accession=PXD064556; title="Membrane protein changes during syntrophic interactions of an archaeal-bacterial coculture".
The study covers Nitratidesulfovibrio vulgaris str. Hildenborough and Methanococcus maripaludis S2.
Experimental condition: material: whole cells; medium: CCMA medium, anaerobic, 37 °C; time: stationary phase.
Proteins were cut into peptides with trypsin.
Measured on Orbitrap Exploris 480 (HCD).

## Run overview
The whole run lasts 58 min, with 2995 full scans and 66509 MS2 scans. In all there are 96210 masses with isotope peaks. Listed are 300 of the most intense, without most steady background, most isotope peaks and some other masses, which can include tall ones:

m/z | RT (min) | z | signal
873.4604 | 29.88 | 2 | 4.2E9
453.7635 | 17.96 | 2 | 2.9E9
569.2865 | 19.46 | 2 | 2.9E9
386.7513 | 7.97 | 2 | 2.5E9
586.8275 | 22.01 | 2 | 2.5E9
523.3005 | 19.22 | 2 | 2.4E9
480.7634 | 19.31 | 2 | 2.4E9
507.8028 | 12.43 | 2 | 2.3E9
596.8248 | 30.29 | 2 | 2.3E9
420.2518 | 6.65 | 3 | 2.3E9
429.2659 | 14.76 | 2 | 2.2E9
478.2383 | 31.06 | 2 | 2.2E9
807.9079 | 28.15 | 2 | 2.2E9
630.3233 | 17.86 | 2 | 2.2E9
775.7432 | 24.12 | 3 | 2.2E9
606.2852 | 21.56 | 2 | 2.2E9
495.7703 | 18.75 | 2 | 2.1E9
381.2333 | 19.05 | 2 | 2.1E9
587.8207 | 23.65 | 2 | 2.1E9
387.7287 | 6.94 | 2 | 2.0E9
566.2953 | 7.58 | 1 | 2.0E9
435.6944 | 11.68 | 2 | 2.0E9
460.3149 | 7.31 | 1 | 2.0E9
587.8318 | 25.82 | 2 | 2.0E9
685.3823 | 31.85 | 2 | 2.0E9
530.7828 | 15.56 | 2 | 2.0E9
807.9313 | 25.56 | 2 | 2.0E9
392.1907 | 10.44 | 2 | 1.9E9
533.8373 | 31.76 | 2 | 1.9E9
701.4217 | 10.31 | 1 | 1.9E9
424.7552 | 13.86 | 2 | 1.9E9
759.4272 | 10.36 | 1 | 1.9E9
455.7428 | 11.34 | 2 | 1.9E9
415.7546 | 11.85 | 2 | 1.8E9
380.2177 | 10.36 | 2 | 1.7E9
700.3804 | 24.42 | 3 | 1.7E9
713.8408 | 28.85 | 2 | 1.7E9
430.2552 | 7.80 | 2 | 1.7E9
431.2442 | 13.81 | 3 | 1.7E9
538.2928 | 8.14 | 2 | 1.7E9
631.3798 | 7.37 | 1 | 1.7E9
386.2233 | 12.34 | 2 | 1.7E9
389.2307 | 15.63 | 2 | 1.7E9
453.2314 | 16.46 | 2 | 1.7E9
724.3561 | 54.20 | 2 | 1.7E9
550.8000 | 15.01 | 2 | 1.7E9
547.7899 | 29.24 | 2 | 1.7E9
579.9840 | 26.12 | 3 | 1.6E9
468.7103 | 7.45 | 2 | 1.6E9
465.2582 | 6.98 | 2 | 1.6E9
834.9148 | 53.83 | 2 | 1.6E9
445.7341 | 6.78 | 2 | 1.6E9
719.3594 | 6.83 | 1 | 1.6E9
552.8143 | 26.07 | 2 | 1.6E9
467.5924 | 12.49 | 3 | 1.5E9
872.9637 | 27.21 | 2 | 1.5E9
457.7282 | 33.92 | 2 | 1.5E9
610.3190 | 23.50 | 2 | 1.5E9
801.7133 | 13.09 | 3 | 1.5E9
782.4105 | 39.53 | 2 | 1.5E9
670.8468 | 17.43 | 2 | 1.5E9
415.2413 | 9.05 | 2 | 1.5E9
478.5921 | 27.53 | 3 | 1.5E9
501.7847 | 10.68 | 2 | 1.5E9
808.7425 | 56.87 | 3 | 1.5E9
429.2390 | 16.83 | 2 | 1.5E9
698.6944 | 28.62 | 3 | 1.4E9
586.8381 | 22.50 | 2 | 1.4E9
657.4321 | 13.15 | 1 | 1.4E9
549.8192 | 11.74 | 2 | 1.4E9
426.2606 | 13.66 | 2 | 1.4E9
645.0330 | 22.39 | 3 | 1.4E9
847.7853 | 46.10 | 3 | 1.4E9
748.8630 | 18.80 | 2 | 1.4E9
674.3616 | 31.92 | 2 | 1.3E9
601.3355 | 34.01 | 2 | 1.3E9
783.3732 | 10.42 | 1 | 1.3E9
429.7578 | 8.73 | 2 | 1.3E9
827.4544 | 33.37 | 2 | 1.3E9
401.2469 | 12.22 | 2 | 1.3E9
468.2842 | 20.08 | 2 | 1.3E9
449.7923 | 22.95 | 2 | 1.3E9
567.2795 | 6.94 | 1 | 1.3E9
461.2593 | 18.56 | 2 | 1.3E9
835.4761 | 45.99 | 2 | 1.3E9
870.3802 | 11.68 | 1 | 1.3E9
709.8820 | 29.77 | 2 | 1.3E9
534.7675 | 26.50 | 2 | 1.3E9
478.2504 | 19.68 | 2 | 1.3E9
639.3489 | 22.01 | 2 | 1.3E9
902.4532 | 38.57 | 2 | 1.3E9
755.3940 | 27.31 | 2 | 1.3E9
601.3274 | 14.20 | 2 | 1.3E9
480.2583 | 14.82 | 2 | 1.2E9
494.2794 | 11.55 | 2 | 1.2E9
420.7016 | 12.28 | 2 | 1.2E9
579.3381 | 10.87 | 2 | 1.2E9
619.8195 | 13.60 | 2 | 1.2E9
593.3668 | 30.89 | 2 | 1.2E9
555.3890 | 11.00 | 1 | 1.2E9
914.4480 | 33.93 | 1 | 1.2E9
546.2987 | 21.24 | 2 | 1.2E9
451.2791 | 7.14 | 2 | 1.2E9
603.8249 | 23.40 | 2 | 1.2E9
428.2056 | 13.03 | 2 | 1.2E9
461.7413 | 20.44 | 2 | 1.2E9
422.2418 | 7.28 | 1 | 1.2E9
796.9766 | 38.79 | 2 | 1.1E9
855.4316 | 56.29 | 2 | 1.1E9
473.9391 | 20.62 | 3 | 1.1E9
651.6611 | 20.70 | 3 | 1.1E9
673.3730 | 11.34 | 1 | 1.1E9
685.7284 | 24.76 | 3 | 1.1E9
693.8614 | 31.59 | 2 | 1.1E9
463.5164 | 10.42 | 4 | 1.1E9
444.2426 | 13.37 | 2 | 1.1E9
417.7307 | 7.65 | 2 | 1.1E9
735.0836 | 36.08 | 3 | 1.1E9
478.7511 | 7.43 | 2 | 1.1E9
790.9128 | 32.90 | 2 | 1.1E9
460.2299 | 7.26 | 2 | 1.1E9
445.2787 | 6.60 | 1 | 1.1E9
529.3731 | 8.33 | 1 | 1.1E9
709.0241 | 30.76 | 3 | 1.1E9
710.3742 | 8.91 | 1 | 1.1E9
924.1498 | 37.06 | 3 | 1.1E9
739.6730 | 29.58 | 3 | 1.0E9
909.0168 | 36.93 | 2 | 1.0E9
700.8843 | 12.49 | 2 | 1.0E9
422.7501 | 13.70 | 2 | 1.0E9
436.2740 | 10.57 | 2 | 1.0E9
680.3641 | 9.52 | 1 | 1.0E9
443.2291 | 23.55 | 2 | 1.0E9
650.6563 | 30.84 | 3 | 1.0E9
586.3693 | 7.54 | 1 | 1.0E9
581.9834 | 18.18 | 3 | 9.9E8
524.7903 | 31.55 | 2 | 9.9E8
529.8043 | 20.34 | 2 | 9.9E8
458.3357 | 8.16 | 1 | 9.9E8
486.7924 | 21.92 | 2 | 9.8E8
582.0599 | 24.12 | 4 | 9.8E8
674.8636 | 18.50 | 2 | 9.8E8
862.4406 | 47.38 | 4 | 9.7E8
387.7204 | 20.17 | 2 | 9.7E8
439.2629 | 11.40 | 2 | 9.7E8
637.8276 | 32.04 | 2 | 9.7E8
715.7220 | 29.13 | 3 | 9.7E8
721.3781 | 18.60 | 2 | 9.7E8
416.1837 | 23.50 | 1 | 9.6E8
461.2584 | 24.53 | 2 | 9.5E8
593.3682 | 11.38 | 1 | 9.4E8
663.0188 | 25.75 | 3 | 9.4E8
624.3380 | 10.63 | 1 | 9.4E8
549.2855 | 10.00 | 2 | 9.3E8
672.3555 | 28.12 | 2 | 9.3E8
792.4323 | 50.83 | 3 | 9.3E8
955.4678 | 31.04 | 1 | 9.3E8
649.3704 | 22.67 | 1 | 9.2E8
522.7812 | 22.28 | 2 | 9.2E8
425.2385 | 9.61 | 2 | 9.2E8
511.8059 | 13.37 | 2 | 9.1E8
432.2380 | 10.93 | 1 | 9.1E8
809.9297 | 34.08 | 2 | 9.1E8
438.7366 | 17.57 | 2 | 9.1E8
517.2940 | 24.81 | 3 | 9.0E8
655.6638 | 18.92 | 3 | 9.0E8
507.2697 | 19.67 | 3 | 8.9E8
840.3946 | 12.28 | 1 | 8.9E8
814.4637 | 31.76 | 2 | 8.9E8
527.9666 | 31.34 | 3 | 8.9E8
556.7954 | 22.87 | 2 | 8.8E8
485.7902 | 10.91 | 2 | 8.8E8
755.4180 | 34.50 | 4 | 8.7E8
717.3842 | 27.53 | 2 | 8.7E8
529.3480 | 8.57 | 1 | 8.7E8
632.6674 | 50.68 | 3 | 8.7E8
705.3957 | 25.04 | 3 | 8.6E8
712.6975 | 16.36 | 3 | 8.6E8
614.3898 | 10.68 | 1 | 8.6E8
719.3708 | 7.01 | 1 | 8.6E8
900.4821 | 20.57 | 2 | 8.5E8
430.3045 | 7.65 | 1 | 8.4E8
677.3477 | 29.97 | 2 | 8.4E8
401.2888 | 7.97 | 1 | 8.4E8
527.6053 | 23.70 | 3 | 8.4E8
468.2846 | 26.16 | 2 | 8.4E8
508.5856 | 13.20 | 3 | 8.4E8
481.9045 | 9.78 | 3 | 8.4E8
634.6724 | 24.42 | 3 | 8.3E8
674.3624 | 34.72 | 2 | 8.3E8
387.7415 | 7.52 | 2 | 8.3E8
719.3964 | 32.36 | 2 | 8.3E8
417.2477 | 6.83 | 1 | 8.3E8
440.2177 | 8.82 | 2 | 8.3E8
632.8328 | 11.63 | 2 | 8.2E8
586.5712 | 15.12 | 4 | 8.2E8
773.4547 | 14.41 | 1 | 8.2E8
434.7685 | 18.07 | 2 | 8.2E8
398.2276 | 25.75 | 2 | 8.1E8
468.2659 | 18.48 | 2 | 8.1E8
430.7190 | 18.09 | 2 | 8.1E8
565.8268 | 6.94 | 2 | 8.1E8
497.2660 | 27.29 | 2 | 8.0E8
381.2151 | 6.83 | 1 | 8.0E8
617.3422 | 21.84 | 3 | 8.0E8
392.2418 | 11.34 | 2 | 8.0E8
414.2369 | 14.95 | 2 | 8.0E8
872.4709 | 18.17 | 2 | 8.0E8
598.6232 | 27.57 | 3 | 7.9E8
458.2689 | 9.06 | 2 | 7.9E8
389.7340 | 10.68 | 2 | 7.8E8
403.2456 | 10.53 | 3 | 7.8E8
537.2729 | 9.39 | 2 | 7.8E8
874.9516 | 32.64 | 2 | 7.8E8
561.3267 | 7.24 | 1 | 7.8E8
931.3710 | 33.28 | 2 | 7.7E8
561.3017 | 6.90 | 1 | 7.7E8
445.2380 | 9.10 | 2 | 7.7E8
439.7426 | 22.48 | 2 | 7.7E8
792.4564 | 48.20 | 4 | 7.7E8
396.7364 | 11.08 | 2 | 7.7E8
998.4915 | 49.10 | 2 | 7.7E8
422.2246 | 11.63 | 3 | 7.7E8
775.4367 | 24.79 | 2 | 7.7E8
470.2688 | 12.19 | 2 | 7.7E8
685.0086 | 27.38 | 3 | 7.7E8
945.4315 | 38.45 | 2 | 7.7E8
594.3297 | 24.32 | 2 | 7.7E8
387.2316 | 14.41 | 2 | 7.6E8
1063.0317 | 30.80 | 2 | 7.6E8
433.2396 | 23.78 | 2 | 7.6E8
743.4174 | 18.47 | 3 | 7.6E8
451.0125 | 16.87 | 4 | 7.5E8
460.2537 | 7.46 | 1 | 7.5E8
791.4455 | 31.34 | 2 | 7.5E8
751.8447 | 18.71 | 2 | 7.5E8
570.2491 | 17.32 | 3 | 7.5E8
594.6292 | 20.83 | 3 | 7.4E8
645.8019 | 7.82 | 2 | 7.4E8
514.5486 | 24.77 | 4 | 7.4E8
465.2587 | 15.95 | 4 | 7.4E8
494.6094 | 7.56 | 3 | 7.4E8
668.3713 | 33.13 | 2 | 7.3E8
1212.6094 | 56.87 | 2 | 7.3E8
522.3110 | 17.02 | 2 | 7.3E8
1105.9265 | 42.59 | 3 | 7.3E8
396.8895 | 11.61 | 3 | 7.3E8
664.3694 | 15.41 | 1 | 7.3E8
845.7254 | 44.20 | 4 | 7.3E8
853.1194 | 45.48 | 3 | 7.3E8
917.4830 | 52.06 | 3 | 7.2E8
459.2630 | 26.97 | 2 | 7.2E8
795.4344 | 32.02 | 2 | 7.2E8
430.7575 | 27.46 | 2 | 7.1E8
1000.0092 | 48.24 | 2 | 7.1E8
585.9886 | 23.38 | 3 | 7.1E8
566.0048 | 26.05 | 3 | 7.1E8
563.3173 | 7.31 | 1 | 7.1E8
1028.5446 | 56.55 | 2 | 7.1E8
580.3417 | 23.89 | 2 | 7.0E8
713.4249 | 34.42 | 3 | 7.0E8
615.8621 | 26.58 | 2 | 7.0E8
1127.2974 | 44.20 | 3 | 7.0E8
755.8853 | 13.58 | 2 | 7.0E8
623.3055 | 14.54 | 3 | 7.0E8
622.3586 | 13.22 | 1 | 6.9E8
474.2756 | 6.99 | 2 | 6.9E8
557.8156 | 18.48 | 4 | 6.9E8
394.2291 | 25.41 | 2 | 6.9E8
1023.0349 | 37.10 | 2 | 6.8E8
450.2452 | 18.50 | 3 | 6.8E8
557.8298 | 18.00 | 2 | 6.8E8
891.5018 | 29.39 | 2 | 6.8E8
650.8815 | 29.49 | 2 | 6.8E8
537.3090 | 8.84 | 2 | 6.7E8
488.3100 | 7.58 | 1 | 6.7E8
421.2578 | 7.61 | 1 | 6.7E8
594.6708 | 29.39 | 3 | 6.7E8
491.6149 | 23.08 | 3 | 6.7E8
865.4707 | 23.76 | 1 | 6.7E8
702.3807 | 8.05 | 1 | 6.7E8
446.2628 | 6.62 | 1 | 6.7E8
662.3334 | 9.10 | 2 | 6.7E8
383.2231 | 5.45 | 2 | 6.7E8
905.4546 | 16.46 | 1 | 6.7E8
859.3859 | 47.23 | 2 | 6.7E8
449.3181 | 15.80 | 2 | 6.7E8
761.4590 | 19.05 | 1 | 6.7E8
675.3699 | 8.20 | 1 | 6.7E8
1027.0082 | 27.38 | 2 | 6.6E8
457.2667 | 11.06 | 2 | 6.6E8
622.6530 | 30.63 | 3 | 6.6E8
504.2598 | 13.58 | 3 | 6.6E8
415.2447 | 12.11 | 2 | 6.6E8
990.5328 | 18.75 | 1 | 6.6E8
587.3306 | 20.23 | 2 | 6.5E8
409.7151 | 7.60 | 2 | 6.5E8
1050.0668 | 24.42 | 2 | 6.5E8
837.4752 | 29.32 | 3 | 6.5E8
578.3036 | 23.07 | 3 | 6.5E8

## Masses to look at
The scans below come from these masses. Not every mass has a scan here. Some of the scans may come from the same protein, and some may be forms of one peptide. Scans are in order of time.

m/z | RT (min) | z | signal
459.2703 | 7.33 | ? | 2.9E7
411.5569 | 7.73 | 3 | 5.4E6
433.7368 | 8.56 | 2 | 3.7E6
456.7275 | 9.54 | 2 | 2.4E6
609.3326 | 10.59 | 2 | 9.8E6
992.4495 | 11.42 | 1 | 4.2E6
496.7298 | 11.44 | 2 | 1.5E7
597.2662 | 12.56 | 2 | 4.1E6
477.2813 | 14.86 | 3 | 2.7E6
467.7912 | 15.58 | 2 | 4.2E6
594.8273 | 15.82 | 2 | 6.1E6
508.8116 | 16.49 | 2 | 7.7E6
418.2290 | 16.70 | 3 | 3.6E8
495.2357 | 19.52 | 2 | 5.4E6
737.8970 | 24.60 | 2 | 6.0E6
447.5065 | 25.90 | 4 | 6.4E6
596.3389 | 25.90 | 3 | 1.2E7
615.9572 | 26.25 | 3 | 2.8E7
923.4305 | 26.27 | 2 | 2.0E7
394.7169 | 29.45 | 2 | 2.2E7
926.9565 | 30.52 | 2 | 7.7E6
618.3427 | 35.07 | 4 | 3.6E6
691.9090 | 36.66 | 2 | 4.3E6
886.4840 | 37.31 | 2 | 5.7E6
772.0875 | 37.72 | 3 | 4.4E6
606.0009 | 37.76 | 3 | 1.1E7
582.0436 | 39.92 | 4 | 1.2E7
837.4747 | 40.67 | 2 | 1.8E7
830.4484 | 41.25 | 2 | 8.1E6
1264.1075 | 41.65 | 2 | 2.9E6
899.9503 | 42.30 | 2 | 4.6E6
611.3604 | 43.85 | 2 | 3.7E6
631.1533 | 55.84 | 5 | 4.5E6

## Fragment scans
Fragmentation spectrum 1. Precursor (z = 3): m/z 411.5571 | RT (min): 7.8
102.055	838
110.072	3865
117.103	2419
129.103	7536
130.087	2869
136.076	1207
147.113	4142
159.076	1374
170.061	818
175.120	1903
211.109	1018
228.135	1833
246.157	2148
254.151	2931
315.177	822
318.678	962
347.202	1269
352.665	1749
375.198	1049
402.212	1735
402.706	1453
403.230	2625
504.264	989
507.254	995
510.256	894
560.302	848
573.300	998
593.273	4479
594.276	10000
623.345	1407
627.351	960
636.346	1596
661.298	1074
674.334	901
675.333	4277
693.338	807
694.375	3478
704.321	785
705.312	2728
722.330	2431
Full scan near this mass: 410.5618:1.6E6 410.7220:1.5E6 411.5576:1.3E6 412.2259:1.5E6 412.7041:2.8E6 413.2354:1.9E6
Call: no reliable match

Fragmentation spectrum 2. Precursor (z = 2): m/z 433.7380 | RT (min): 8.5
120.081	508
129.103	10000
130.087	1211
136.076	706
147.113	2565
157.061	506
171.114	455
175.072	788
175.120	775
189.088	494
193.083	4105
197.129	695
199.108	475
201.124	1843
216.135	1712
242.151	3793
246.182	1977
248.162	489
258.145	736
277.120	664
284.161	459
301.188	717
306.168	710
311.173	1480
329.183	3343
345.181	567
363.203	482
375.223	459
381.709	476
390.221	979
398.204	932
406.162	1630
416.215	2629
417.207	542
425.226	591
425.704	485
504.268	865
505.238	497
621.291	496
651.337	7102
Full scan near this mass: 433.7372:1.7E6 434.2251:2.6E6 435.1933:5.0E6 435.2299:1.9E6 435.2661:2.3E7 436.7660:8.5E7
Call: SKFEEVK - 99%
Ion assignments: y1-H2O+ at 129.103, y5+ at 651.337, y1+ at 147.113, y2+ at 246.182, b2+ at 216.135, FEE internal at 406.162, y1-NH3+ at 130.087, y6++ at 390.221, y4+ at 504.268, p-NH3++ at 425.226, imm. F at 120.081, b5+ at 621.291, b3+ at 363.203, y6-NH3++ at 381.709, b2-NH3+ at 199.108, y3+ at 375.223

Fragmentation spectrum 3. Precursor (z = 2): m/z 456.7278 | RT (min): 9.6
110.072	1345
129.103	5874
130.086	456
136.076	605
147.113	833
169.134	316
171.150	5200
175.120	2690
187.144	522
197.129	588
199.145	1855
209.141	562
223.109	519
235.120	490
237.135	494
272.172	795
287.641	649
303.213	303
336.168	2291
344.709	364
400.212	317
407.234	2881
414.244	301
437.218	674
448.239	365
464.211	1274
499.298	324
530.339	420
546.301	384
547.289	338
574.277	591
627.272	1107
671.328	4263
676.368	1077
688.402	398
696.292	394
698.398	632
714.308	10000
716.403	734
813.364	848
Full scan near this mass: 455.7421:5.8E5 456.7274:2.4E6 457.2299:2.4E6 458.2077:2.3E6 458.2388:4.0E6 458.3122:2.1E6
Call: VVSYSSDR - 99%
Ion assignments: y6+ at 714.308, a2+ at 171.150, y1+ at 175.120, b2+ at 199.145, y4+ at 464.211, y5+ at 627.272, imm. Y at 136.076, y6-H2O+ at 696.292

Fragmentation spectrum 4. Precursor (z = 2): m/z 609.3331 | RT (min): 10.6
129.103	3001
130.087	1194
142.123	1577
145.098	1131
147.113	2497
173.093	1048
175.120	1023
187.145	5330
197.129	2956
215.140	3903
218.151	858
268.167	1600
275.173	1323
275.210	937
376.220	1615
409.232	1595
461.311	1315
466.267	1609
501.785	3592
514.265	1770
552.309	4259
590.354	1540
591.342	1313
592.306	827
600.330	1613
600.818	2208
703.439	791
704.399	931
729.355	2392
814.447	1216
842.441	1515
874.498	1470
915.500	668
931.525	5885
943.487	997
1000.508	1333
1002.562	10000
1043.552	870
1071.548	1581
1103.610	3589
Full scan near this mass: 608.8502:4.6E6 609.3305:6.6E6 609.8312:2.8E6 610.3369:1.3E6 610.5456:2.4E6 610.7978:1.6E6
Call: RLEDSQITGAK - 99%
Ion assignments: y1-H2O+ at 129.103, y1+ at 147.113, b6+ at 729.355, p-NH3++ at 600.818, b4+ at 514.265, y4+ at 376.220, p-H2O++ at 600.330, b10+ at 1071.548, b7+ at 842.441, b9+ at 1000.508, y3+ at 275.173, a7+ at 814.447, y1-NH3+ at 130.087, b8+ at 943.487, y7+ at 704.399, a10+ at 1043.552, y2+ at 218.151, a8+ at 915.500
Looks chimeric with: ITAGGNIESVKK/2 at m/z 608.85, with b2+ at 215.140, y2+ at 275.210, y4+ at 461.311, y5+ at 590.354, y6+ at 703.439, y8+ at 874.498, y9+ at 931.525, y10+ at 1002.562, y11+ at 1103.610

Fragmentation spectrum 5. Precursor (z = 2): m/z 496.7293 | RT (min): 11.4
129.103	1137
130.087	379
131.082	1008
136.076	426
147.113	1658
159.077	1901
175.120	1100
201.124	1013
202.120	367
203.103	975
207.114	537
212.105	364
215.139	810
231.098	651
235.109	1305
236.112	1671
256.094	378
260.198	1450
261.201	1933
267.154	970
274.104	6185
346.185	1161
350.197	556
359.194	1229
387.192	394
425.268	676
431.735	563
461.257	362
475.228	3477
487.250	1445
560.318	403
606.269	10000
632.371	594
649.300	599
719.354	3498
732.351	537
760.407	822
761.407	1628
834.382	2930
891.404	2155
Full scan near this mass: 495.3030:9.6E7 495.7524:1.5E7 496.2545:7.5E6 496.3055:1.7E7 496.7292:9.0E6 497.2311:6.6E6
Call: TGDIMENGR - 99%
Ion assignments: y5+ at 606.269, b3+ at 274.104, y6+ at 719.354, y4+ at 475.228, y7+ at 834.382, y8+ at 891.404, b2+ at 159.077, a4+ at 359.194, y3+ at 346.185, y1+ at 175.120, a2+ at 131.082, b4+ at 387.192, b3-H2O+ at 256.094

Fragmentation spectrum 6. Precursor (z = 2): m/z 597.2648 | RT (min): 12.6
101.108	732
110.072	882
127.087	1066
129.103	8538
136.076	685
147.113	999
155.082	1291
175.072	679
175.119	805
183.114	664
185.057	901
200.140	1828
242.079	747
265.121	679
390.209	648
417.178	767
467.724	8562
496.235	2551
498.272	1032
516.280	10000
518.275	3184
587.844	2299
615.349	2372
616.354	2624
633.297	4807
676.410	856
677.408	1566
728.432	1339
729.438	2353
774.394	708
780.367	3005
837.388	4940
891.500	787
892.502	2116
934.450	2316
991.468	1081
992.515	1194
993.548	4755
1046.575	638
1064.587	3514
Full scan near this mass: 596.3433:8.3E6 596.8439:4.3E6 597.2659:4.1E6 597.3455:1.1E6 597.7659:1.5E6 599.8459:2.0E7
Call: DSGPGFDQNTR - 99%
Ion assignments: y8++ at 467.724, y7+ at 837.388, y5+ at 633.297, y4+ at 518.275, y6+ at 780.367, y9++ at 496.235, y8+ at 934.450, y9+ at 991.468, b2-H2O+ at 185.057, y1+ at 175.119, PGFD internal at 417.178, b3-H2O+ at 242.079, a2+ at 175.072, y3+ at 390.209
Looks chimeric with: KATYLVPGGGTK/2 at m/z 596.34, with y1+ at 147.113, b2+ at 200.140, y6+ at 516.280, y7+ at 615.349, b6+ at 676.410, y8+ at 728.432, y9+ at 891.500

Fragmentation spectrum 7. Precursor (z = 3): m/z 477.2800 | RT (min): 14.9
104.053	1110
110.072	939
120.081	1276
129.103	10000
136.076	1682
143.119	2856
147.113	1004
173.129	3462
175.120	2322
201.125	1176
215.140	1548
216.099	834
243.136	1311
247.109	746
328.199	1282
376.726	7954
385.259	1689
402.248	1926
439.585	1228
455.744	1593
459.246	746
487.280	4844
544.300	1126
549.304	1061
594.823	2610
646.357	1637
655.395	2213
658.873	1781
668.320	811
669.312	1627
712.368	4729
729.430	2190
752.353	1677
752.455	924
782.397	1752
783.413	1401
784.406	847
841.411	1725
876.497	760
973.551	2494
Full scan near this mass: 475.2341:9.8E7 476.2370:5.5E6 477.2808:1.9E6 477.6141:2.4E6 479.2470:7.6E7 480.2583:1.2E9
Call: LKTNPFSEKPIR - 99%
Ion assignments: y8++ at 487.280, y10++ at 594.823, y8+ at 973.551, y1+ at 175.120, y6+ at 729.430, y11++ at 658.873, y3+ at 385.259, imm. F at 120.081, y11+++ at 439.585, y9++ at 544.300, y7+ at 876.497, b8++ at 459.246

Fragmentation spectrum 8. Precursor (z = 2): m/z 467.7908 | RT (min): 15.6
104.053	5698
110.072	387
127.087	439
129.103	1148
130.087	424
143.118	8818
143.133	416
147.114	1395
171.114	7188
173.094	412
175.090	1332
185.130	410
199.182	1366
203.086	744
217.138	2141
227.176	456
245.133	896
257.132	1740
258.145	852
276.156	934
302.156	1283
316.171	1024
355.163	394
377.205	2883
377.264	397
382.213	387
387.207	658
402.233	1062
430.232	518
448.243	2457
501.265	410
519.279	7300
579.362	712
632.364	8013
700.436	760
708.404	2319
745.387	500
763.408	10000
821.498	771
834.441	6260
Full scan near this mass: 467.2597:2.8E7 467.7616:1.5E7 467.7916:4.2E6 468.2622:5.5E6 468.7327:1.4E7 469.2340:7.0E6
Call: LIERIYK - 80%
Ion assignments: y5+ at 708.404, y1+ at 147.114, a2+ at 199.182, y1-H2O+ at 129.103, y6+ at 821.498, y4+ at 579.362, b2+ at 227.176, y1-NH3+ at 130.087

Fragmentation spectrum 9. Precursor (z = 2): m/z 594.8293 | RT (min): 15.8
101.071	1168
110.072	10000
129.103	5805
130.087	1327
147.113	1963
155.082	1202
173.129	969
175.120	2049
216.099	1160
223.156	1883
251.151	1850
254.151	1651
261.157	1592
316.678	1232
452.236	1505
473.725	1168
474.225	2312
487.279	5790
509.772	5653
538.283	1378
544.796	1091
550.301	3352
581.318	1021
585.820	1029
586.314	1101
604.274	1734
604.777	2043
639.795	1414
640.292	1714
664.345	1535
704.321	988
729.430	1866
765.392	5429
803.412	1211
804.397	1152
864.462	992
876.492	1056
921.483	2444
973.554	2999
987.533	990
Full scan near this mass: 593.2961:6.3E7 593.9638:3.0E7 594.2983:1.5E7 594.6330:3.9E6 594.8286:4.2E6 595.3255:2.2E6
Relative to scan 7, the neutral mass is about 241.17 Da lighter. The peaks in common include scan 7's y1+, y6+, y7+, y8+ and y8++.
Call: TNPFSEKPIR - 99%
Ion assignments: y8++ at 487.279, y8+ at 973.554, y1+ at 175.120, y6+ at 729.430, b2+ at 216.099, b7+ at 804.397, p-NH3++ at 586.314, y7+ at 876.492, p-H2O++ at 585.820

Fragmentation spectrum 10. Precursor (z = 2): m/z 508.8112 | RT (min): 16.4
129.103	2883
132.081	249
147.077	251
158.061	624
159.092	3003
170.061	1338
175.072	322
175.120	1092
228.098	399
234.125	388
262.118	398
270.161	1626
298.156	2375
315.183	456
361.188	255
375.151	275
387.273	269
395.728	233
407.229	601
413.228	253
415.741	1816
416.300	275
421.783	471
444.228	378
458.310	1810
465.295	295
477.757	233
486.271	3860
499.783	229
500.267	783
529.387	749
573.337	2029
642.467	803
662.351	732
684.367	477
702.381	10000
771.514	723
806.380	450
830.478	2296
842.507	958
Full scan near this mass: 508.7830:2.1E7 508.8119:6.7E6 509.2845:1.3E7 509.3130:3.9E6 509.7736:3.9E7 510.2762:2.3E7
Call: SSAELLLKR - 90%
Ion assignments: y1+ at 175.120, b8+ at 842.507, y5+ at 642.467, y4+ at 529.387, y6+ at 771.514, y7++ at 421.783, b3-H2O+ at 228.098, b2+ at 175.072, y8++ at 465.295, y3+ at 416.300, b4+ at 375.151, a2+ at 147.077
Looks chimeric with: WKEDALVR/2 at m/z 508.78, with b2+ at 315.183, y3+ at 387.273, b3+ at 444.228, y4+ at 458.310, y5+ at 573.337, y6+ at 702.381, y7+ at 830.478

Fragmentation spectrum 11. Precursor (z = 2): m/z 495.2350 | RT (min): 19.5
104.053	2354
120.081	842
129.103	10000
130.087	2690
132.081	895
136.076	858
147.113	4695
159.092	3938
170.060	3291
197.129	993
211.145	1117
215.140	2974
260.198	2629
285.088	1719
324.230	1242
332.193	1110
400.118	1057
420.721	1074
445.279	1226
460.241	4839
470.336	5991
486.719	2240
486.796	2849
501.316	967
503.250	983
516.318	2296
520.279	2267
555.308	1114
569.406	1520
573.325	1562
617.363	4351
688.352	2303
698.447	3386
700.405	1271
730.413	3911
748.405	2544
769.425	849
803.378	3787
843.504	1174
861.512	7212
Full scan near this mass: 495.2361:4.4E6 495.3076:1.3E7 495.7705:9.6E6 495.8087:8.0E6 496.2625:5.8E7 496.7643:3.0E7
Call: WDDLPSEK - 99%
Ion assignments: y1-H2O+ at 129.103, y4+ at 460.241, y1+ at 147.113, imm. W at 159.092, y7+ at 803.378, y1-NH3+ at 130.087, y6+ at 688.352, p-NH3++ at 486.719, y5+ at 573.325
Looks chimeric with: KYEVPIIK/2 at m/z 495.31, with y2+ at 260.198, y4+ at 470.336, b4+ at 520.279, y5+ at 569.406, y6+ at 698.447, b6+ at 730.413, b7+ at 843.504, y7+ at 861.512

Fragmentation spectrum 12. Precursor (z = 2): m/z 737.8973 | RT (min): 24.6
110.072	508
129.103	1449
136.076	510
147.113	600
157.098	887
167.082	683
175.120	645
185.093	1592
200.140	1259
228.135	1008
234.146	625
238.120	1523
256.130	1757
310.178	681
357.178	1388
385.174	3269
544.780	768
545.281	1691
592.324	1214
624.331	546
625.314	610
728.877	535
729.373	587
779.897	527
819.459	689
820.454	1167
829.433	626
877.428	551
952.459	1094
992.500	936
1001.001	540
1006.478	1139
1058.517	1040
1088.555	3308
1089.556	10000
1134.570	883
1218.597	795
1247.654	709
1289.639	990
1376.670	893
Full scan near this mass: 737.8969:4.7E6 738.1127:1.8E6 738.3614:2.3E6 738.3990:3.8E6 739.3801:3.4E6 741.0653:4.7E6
Call: NILKELDQTADSK - 99%
Ion assignments: y1-H2O+ at 129.103, a2+ at 200.140, y9+ at 1006.478, b2+ at 228.135, y10+ at 1134.570, y11+ at 1247.654, y2+ at 234.146, y1+ at 147.113, y8+ at 877.428, y11++ at 624.331

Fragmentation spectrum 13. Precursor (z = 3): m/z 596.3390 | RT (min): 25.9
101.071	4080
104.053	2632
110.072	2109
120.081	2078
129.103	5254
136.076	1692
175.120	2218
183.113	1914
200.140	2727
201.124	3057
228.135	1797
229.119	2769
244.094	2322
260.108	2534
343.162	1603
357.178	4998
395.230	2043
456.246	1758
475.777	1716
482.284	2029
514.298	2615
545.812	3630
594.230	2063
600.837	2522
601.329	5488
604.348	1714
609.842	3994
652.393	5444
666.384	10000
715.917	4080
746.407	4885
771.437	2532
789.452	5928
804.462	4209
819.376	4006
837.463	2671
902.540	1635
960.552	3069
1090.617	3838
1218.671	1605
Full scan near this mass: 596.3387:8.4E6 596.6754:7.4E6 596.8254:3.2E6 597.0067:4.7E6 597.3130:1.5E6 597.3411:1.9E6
Call: LDQVIQSTIHGLHVAR - 99%
Ion assignments: y12++ at 666.384, y7+ at 789.452, y11-NH3++ at 601.329, y6+ at 652.393, b3+ at 357.178, imm. Q at 101.071, y13++ at 715.917, y11++ at 609.842, y10+ at 1090.617, y10++ at 545.812, a2+ at 201.124, b2+ at 229.119, QV-CO internal at 200.140, y15++ at 837.463, y11-H2O++ at 600.837, DQ internal at 244.094, y1+ at 175.120, imm. H at 110.072, y7++ at 395.230, y4+ at 482.284, QV internal at 228.135, b4+ at 456.246, y8+ at 902.540, y11+ at 1218.671, DQV internal at 343.162

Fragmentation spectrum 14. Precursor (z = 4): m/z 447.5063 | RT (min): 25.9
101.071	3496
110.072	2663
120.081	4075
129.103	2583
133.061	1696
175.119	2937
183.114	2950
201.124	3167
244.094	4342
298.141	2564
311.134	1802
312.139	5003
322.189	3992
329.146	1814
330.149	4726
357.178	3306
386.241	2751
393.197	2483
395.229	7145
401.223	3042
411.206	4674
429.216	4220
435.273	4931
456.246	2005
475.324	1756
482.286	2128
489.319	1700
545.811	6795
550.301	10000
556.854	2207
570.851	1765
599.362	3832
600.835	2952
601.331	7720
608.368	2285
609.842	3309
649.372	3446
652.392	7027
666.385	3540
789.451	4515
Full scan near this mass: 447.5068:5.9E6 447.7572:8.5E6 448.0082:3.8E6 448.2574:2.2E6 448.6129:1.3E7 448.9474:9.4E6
Same neutral mass as scan 13, at another charge and at about the same time. Shared peaks include that scan's y1+, y4+, y6+, y7+, y7++, y10++, y11++ and y12++.
Call: LDQVIQSTIHGLHVAR - 99%
Ion assignments: y11-NH3++ at 601.331, y7++ at 395.229, y6+ at 652.392, y10++ at 545.811, y7+ at 789.451, DQ internal at 244.094, y12++ at 666.385, imm. Q at 101.071, y11++ at 609.842, b3+ at 357.178, a2+ at 201.124, y11-H2O++ at 600.835, y1+ at 175.119, imm. H at 110.072, y4+ at 482.286, b4+ at 456.246

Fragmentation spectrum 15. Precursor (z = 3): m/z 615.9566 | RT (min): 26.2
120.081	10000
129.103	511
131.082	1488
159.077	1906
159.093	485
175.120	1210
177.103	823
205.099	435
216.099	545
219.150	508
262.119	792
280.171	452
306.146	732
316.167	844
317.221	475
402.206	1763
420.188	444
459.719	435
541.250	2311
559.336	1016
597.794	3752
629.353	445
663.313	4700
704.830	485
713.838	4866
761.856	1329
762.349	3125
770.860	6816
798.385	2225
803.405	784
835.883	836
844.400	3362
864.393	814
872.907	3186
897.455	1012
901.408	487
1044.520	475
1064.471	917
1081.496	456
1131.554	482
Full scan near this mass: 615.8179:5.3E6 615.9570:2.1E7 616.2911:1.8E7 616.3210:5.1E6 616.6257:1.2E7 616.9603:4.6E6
Call: TGFNTMIYDEDEVRR - 99%
Ion assignments: imm. F at 120.081, y12++ at 770.860, y11++ at 713.838, y10++ at 663.313, y9++ at 597.794, y13++ at 844.400, y14++ at 872.907, y12-NH3++ at 762.349, y8++ at 541.250, b2+ at 159.077, y6++ at 402.206, a2+ at 131.082, y12-H2O++ at 761.856, y1+ at 175.120, y4+ at 559.336, y8-NH3+ at 1064.471, y13-NH3++ at 835.883, GF-CO internal at 177.103, y14-NH3++ at 864.393, FN internal at 262.119, y6+ at 803.405, b3+ at 306.146, NT internal at 216.099, y7-NH3+ at 901.408, y11-H2O++ at 704.830, y8+ at 1081.496, y4++ at 280.171, b4+ at 420.188, y7++ at 459.719, GF internal at 205.099

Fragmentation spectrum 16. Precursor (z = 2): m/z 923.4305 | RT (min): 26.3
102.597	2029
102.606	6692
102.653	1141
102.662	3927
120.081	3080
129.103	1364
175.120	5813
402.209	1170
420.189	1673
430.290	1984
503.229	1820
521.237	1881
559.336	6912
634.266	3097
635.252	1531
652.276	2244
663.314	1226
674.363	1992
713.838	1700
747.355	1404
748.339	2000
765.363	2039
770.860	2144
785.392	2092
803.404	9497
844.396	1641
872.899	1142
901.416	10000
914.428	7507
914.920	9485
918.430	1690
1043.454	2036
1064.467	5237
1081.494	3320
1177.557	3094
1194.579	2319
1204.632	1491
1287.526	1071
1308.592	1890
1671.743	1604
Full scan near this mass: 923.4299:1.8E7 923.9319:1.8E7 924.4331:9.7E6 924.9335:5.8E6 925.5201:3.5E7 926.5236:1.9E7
Same neutral mass as scan 15, in a different charge state and at about the same time. Recurring here: that scan's y4+, y6+, y8+, y10++, y11++, y12++, y13++ and y14++.
Call: TGFNTMIYDEDEVRR - 99%
Ion assignments: y6+ at 803.404, p-NH3++ at 914.920, p-H2O++ at 914.428, y4+ at 559.336, y1+ at 175.120, y8-NH3+ at 1064.467, y8+ at 1081.494, b6-H2O+ at 634.266, y9-NH3+ at 1177.557, imm. F at 120.081, y9+ at 1194.579, b6+ at 652.276, y12++ at 770.860, y6-H2O+ at 785.392, b7+ at 765.363, b9+ at 1043.454, b7-NH3+ at 748.339, y5+ at 674.363, y3+ at 430.290, y10-NH3+ at 1308.592, b5+ at 521.237, b5-H2O+ at 503.229, y11++ at 713.838, y7+ at 918.430, b4+ at 420.189, y13++ at 844.396, b14+ at 1671.743, b6-NH3+ at 635.252, b7-H2O+ at 747.355, y10++ at 663.314, y14++ at 872.899, b11+ at 1287.526

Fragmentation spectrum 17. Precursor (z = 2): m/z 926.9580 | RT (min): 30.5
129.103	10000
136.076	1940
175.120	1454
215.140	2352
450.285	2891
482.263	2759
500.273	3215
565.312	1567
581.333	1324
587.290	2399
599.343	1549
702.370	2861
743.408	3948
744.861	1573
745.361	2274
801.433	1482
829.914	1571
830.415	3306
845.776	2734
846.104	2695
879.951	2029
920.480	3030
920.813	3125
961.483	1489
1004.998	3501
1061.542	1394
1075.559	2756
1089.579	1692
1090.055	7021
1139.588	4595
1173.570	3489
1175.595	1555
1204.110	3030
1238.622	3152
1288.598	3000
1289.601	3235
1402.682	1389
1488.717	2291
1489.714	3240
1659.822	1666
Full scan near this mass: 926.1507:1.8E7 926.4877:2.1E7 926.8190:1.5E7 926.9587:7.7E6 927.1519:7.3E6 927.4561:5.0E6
Call: ELTGDVYFGQPAGIETR - 90%
Ion assignments: y7+ at 743.408, y4-H2O+ at 500.273, y11+ at 1238.622, y10+ at 1075.559, a2+ at 215.140, imm. Y at 136.076, y1+ at 175.120
Looks chimeric with: ELKEVGLSYVGISLDGGEEVHDKFR/3 at m/z 926.15, with y3+ at 450.285, y4+ at 565.312, b5+ at 599.343, y5+ at 702.370, y6+ at 801.433, y10+ at 1173.570, y11+ at 1288.598, y13+ at 1488.717

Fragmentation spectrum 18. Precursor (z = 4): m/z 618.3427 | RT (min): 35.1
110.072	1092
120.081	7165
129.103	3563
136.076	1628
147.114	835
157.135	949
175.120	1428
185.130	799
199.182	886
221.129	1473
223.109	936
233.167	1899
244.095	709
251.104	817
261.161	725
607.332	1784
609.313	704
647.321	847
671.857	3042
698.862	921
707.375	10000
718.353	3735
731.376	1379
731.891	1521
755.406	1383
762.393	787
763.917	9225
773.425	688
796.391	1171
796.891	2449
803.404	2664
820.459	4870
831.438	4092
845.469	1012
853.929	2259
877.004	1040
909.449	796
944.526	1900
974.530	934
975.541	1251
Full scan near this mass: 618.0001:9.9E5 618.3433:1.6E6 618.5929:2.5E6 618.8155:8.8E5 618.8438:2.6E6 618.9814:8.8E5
Call: KQQDFAILLAENLNHQIYRR - 90%
Ion assignments: y11++ at 707.375, y12++ at 763.917, imm. F at 120.081, y13++ at 820.459, b7+ at 831.438, b6+ at 718.353, y10++ at 671.857, b8+ at 944.526, y9++ at 607.332, imm. Y at 136.076, y1+ at 175.120, y12-NH3++ at 755.406, imm. H at 110.072, y14++ at 877.004, AI-CO internal at 157.135, y11-NH3++ at 698.862, b5+ at 647.321, AI internal at 185.130, QD internal at 244.095

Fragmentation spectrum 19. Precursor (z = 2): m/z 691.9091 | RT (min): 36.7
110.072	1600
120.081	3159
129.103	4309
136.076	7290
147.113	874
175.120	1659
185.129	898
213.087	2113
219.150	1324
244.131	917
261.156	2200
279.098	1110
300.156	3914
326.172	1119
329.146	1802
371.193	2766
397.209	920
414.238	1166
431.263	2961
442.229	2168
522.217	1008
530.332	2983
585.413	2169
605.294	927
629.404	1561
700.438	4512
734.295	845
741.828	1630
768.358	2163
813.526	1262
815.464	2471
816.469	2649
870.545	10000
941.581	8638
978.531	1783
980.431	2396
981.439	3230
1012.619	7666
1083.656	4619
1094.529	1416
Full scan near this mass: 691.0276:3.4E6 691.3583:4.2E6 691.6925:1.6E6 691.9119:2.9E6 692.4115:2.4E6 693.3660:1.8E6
Call: ADIAAAGLDLVVVR - 99%
Ion assignments: y8+ at 870.545, y9+ at 941.581, y10+ at 1012.619, y11+ at 1083.656, y6+ at 700.438, b3+ at 300.156, b4+ at 371.193, y5+ at 585.413, b5+ at 442.229, y1+ at 175.120, y7+ at 813.526, a5+ at 414.238, IA internal at 185.129
Looks chimeric with: FVKDDYPDIYDAVVGLNK/3 at m/z 691.02, with y1+ at 147.113, y2+ at 261.156, y4+ at 431.263, y5+ at 530.332, b5+ at 605.294, y6+ at 629.404, b6+ at 768.358, y8+ at 815.464, y9+ at 978.531

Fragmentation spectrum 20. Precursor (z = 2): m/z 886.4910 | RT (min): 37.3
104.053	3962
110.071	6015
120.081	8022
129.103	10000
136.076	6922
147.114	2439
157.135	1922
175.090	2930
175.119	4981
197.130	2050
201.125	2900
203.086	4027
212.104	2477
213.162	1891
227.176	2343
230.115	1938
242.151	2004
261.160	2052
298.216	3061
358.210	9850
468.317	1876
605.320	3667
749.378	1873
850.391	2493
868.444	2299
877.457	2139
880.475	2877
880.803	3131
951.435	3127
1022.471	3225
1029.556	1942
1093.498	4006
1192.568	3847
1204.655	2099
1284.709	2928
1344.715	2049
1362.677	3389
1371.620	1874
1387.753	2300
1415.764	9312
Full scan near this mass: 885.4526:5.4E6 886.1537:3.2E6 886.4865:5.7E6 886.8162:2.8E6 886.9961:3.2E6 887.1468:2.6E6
Call: none found

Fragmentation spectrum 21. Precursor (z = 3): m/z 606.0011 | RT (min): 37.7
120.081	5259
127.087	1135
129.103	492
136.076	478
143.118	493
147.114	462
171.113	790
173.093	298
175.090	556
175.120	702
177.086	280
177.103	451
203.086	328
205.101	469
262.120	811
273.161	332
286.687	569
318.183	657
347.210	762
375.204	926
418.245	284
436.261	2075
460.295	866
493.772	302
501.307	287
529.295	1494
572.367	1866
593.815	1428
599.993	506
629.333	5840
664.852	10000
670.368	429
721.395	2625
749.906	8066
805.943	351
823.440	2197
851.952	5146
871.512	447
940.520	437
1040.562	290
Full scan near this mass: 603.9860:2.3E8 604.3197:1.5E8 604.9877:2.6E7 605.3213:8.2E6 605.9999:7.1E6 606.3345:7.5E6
Call: LGFGLAAEADAIDAAVRR - 99%
Ion assignments: y13++ at 664.852, y15++ at 749.906, y12++ at 629.333, imm. F at 120.081, y17++ at 851.952, y14++ at 721.395, y16++ at 823.440, y8++ at 436.261, y5+ at 572.367, y10++ at 529.295, y11++ at 593.815, b4+ at 375.204, GFG internal at 262.120, b2+ at 171.113, a4+ at 347.210, y1+ at 175.120, b3+ at 318.183, y5++ at 286.687, p-H2O+++ at 599.993, a2+ at 143.118, y8+ at 871.512, y6-NH3+ at 670.368, y9++ at 493.772, y10-NH3+ at 1040.562

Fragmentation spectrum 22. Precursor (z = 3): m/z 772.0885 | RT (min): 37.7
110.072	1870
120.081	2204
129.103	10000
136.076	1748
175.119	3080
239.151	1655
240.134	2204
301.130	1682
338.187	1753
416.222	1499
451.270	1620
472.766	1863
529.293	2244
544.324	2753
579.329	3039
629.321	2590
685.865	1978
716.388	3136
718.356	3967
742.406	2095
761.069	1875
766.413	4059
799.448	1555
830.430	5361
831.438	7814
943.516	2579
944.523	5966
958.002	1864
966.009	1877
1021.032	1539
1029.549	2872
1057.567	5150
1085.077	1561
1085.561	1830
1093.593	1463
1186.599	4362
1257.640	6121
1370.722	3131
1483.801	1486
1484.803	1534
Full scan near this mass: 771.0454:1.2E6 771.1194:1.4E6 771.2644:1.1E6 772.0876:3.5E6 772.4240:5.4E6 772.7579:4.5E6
Against scan 18, the neutral mass is about 156.10 Da lighter. Recurring here: scan 18's b6+, b7+, b8+ and y1+. Moved by the same mass, divided by the ion's charge: that scan's y11++ to 629.321 (y10++ here), y12++ to 685.865 (y11++ here), y13++ to 742.406 (y12++ here).
Call: KQQDFAILLAENLNHQIYR - 99%
Ion assignments: b7+ at 831.438, y10+ at 1257.640, b8+ at 944.523, y6+ at 830.430, y8+ at 1057.567, y9+ at 1186.599, p-NH3+++ at 766.413, b6+ at 718.356, y5+ at 716.388, y11+ at 1370.722, y1+ at 175.119, y4+ at 579.329, y17++ at 1029.549, y10++ at 629.321, y7+ at 943.516, imm. F at 120.081, b2-NH3+ at 240.134, y12++ at 742.406, y11++ at 685.865, imm. H at 110.072, b8++ at 472.766, y2+ at 338.187, imm. Y at 136.076, b2-H2O+ at 239.151, y3+ at 451.270, y17-NH3++ at 1021.032, b13+ at 1484.803, b7++ at 416.222, y12+ at 1483.801

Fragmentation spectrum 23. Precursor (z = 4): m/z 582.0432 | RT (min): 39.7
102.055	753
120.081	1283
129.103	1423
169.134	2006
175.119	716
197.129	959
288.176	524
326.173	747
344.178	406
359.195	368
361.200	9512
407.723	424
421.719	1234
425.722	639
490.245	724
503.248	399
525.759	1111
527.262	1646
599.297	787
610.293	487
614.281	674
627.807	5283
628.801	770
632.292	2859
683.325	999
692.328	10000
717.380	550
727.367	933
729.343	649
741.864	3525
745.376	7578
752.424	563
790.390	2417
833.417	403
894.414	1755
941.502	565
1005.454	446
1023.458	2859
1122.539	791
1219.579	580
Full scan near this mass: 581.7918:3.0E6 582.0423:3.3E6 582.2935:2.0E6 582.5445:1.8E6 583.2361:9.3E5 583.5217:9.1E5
Call: not identified

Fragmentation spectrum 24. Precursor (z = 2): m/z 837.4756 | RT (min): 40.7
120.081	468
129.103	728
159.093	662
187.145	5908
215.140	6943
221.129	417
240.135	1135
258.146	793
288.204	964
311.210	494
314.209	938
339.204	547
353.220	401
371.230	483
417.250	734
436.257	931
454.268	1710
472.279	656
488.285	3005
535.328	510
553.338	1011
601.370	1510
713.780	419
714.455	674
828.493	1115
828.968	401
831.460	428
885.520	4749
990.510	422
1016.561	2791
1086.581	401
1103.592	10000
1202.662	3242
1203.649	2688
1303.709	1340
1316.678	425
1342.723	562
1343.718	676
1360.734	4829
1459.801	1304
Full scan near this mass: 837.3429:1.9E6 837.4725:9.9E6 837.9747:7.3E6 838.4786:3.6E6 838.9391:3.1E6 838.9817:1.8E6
Call: TLVGTVSMGNLIAERI - 99%
Ion assignments: y10+ at 1103.592, b2+ at 215.140, a2+ at 187.145, y13+ at 1360.734, y8+ at 885.520, y11+ at 1202.662, y4+ at 488.285, y9+ at 1016.561, b5-H2O+ at 454.268, y5+ at 601.370, y12+ at 1303.709, y14+ at 1459.801, VGT-H2O internal at 240.135, y7+ at 828.493, b6-H2O+ at 553.338, y2+ at 288.204, b3+ at 314.209, VGT internal at 258.146, y3+ at 417.250, y13-H2O+ 13C at 1343.718, y6+ at 714.455, b5+ at 472.279, y13-H2O+ at 1342.723, b4+ at 371.230, b4-H2O+ at 353.220

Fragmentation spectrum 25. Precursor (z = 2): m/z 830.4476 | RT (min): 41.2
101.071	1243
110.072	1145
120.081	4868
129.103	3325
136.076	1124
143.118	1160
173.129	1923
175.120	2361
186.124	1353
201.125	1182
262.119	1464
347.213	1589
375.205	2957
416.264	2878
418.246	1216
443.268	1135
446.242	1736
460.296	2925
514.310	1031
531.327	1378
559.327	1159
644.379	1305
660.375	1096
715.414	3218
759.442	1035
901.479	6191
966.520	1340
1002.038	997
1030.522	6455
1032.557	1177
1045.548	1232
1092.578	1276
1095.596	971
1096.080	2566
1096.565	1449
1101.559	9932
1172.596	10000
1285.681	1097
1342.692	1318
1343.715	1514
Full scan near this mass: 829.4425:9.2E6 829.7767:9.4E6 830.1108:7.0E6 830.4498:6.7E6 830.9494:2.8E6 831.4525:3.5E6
Relative to scan 21, this peptide measures about 156.10 Da lighter. Shared peaks include scan 21's b4+ and y1+. Moved by the same mass: that scan's y5+ to 416.264 (y4+ here), y8+ to 715.414 (y7+ here).
Call: LGFGLAAEADAIDAAVR - 99%
Ion assignments: y12+ at 1172.596, y11+ at 1101.559, y10+ at 1030.522, y9+ at 901.479, imm. F at 120.081, y7+ at 715.414, b4+ at 375.205, y4+ at 416.264, y1+ at 175.120, a4+ at 347.213, GFG internal at 262.119, y14+ at 1342.692, y6+ at 644.379, a2+ at 143.118, b6+ at 559.327, y13+ at 1285.681

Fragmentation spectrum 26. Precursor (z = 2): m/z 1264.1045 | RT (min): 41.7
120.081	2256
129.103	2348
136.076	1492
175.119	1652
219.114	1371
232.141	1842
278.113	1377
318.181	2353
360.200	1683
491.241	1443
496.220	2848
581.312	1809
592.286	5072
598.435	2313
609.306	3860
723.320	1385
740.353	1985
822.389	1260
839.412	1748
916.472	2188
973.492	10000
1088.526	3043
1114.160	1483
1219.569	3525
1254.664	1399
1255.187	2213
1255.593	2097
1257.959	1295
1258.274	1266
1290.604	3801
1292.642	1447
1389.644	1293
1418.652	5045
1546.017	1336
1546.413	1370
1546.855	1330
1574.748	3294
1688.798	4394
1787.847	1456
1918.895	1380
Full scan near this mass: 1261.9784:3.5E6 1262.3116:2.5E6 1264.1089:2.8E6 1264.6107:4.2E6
Call: AFYNIMVNGVQAMDGPGGITMQGR - 99%
Ion assignments: y10+ at 973.492, y5+ at 592.286, y14+ at 1418.652, y17+ at 1688.798, b5+ at 609.306, y13+ at 1290.604, y12+ at 1219.569, y16+ at 1574.748, y11+ at 1088.526, b4+ at 496.220, imm. F at 120.081, y9+ at 916.472, p-NH3++ at 1255.593, b6+ at 740.353, y2+ at 232.141, a5+ at 581.312, b7+ at 839.412, y3+ at 360.200, y1+ at 175.119, imm. Y at 136.076, y18+ at 1787.847, y4+ at 491.241, b6-NH3+ at 723.320, y19+ at 1918.895, YN internal at 278.113, b2+ at 219.114, b7-NH3+ at 822.389

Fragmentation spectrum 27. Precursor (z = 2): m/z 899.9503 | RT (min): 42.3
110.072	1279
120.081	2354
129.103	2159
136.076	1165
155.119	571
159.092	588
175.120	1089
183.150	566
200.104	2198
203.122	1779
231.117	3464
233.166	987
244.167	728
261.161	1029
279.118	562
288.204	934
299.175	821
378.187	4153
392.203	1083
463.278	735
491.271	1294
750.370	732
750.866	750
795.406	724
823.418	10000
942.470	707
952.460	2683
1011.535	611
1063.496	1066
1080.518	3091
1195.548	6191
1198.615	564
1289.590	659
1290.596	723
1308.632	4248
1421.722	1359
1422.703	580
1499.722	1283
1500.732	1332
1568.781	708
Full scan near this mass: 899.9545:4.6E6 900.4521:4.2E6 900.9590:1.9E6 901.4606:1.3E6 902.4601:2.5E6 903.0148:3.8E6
Call: VMFLLDQEPGSYMLR - 99%
Ion assignments: y7+ at 823.418, y10+ at 1195.548, y11+ at 1308.632, b3+ at 378.187, b2+ at 231.117, y9+ at 1080.518, y8+ at 952.460, imm. F at 120.081, a2+ at 203.122, y12+ at 1421.722, b4+ at 491.271, imm. Y at 136.076, y1+ at 175.120, MFL internal at 392.203, y9-NH3+ at 1063.496, FL internal at 261.161, FL-CO internal at 233.166, y2+ at 288.204, a4+ at 463.278, y13+ at 1568.781, MF internal at 279.118
Looks chimeric with: AQVPLSEMFGYATDLR/2 at m/z 899.45, with b2+ at 200.104, b3+ at 299.175, y7+ at 795.406, y8+ at 942.470, y11+ at 1289.590, y13+ at 1499.722

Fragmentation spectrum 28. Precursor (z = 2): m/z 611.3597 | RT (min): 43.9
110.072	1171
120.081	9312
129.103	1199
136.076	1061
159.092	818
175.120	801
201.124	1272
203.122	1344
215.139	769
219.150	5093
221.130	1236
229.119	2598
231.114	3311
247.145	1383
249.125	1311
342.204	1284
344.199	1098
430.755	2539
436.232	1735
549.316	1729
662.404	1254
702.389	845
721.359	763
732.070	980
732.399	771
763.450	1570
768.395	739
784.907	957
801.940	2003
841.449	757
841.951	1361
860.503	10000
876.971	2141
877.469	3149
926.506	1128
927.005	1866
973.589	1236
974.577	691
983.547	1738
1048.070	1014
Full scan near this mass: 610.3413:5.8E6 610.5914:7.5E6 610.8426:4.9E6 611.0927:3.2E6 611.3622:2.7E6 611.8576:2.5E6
Call: FTLPTLIGFGR - 99%
Ion assignments: y8+ at 860.503, imm. F at 120.081, b2-H2O+ at 231.114, y8++ at 430.755, y4+ at 436.232, y5+ at 549.316, y7+ at 763.450, b2+ at 249.125, y6+ at 662.404, a2+ at 221.130, y9+ at 973.589, b3-H2O+ at 344.199, y1+ at 175.120, TL internal at 215.139

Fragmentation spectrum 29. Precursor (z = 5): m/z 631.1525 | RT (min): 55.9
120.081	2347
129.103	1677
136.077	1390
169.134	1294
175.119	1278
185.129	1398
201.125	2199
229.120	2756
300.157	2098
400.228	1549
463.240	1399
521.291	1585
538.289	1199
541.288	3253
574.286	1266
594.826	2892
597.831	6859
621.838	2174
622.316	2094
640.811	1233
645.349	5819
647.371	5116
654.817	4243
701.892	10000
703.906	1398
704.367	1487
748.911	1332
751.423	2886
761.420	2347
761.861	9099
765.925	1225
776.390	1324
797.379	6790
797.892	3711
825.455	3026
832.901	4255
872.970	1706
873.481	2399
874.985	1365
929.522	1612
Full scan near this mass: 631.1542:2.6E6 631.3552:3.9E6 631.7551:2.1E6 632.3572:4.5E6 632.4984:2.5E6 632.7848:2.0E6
Call: KPREDAVEVGLVLDQVLTFLEPELERR with an M+1 precursor - 99%
Ion assignments: y11++ at 701.892, b11++ at 597.831, y10++ at 645.349, b12++ at 647.371, b10++ at 541.288, b15++ at 825.455, y9++ at 594.826, y12++ at 751.423, VE internal at 229.120, imm. F at 120.081, b14++ at 761.420, VE-CO internal at 201.125, AVE internal at 300.157, y14++ at 872.970, y15++ at 929.522, y8++ at 521.291, y6++ at 400.228, b8++ at 463.240, b13++ at 703.906, b16++ at 874.985, y1+ at 175.119

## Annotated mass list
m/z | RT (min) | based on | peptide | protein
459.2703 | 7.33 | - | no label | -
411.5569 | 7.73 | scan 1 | no label | -
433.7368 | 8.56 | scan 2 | SKFEEVK | ATP/GTP-binding site motif A (P-loop):PUA domain:Queuine/other tRNA-ribosyltransferase:Uncharacterized domain 2 (Q6LWV9)
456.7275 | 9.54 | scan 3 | VVSYSSDR | histidine kinase (Q725H5)
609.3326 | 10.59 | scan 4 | RLEDSQITGAK | LysR family member (Q6M184)
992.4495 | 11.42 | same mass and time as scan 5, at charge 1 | TGDIMENGR | leuB
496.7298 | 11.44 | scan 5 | TGDIMENGR | leuB
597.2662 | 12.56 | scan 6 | DSGPGFDQNTR | histidine kinase (Q725H5)
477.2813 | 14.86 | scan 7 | LKTNPFSEKPIR | LysR family member (Q6M184)
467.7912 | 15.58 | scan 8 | LIERIYK (uncertain) | -
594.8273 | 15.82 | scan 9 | TNPFSEKPIR | LysR family member (Q6M184)
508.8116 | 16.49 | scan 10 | SSAELLLKR | histidine kinase (Q725H5)
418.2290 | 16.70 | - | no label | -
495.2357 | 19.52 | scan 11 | WDDLPSEK | leuB
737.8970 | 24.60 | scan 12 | NILKELDQTADSK | ATP/GTP-binding site motif A (P-loop):PUA domain:Queuine/other tRNA-ribosyltransferase:Uncharacterized domain 2 (Q6LWV9)
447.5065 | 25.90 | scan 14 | LDQVIQSTIHGLHVAR | histidine kinase (Q725H5)
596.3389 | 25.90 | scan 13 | LDQVIQSTIHGLHVAR | histidine kinase (Q725H5)
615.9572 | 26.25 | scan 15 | TGFNTMIYDEDEVRR | leuB
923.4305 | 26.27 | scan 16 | TGFNTMIYDEDEVRR | leuB
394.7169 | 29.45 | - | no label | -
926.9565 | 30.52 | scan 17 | ELTGDVYFGQPAGIETR | leuB
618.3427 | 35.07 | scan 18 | KQQDFAILLAENLNHQIYRR | histidine kinase (Q725H5)
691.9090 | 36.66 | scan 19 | ADIAAAGLDLVVVR | leuB
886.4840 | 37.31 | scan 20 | no label | -
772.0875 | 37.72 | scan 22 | KQQDFAILLAENLNHQIYR | histidine kinase (Q725H5)
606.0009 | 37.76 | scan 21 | LGFGLAAEADAIDAAVRR | leuB
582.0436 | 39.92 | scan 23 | no label | -
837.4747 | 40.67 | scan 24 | TLVGTVSMGNLIAERI | leuB
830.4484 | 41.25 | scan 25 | LGFGLAAEADAIDAAVR | leuB
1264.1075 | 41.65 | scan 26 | AFYNIMVNGVQAMDGPGGITMQGR | histidine kinase (Q725H5)
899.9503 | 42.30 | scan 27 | VMFLLDQEPGSYMLR | histidine kinase (Q725H5)
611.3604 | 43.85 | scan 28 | FTLPTLIGFGR | histidine kinase (Q725H5)
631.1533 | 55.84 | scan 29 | KPREDAVEVGLVLDQVLTFLEPELERR with an M+1 precursor | histidine kinase (Q725H5)

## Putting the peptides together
- Scans 2 and 12: 2 peptides of ATP/GTP-binding site motif A (P-loop):PUA domain:Queuine/other tRNA-ribosyltransferase:Uncharacterized domain 2 (MMP1595, Q6LWV9, Methanococcus maripaludis). These scans cover residues 345-351 and 389-401 of its 538 residues.
- Scans 3, 6, 10, 13, 14, 18, 22, 26, 27, 28 and 29: 10 peptides of histidine kinase (DVU_3221, Q725H5, Nitratidesulfovibrio vulgaris). These scans cover residues 39-69, 81-96, 105-112, 147-161, 274-282, 350-376, 400-423 and 437-447 of its 508 residues.
- Scans 4, 7 and 9: 3 peptides of LysR family member (MMP0033, Q6M184, Methanococcus maripaludis). These scans cover residues 24-35 and 256-266 of its 408 residues.
- Scans 5, 11, 15, 16, 17, 19, 21, 24 and 25: 8 peptides of 3-isopropylmalate dehydrogenase (leuB, Q726X1, Nitratidesulfovibrio vulgaris). These scans cover residues 79-86, 122-152, 157-171, 308-325 and 333-357 of its 357 residues.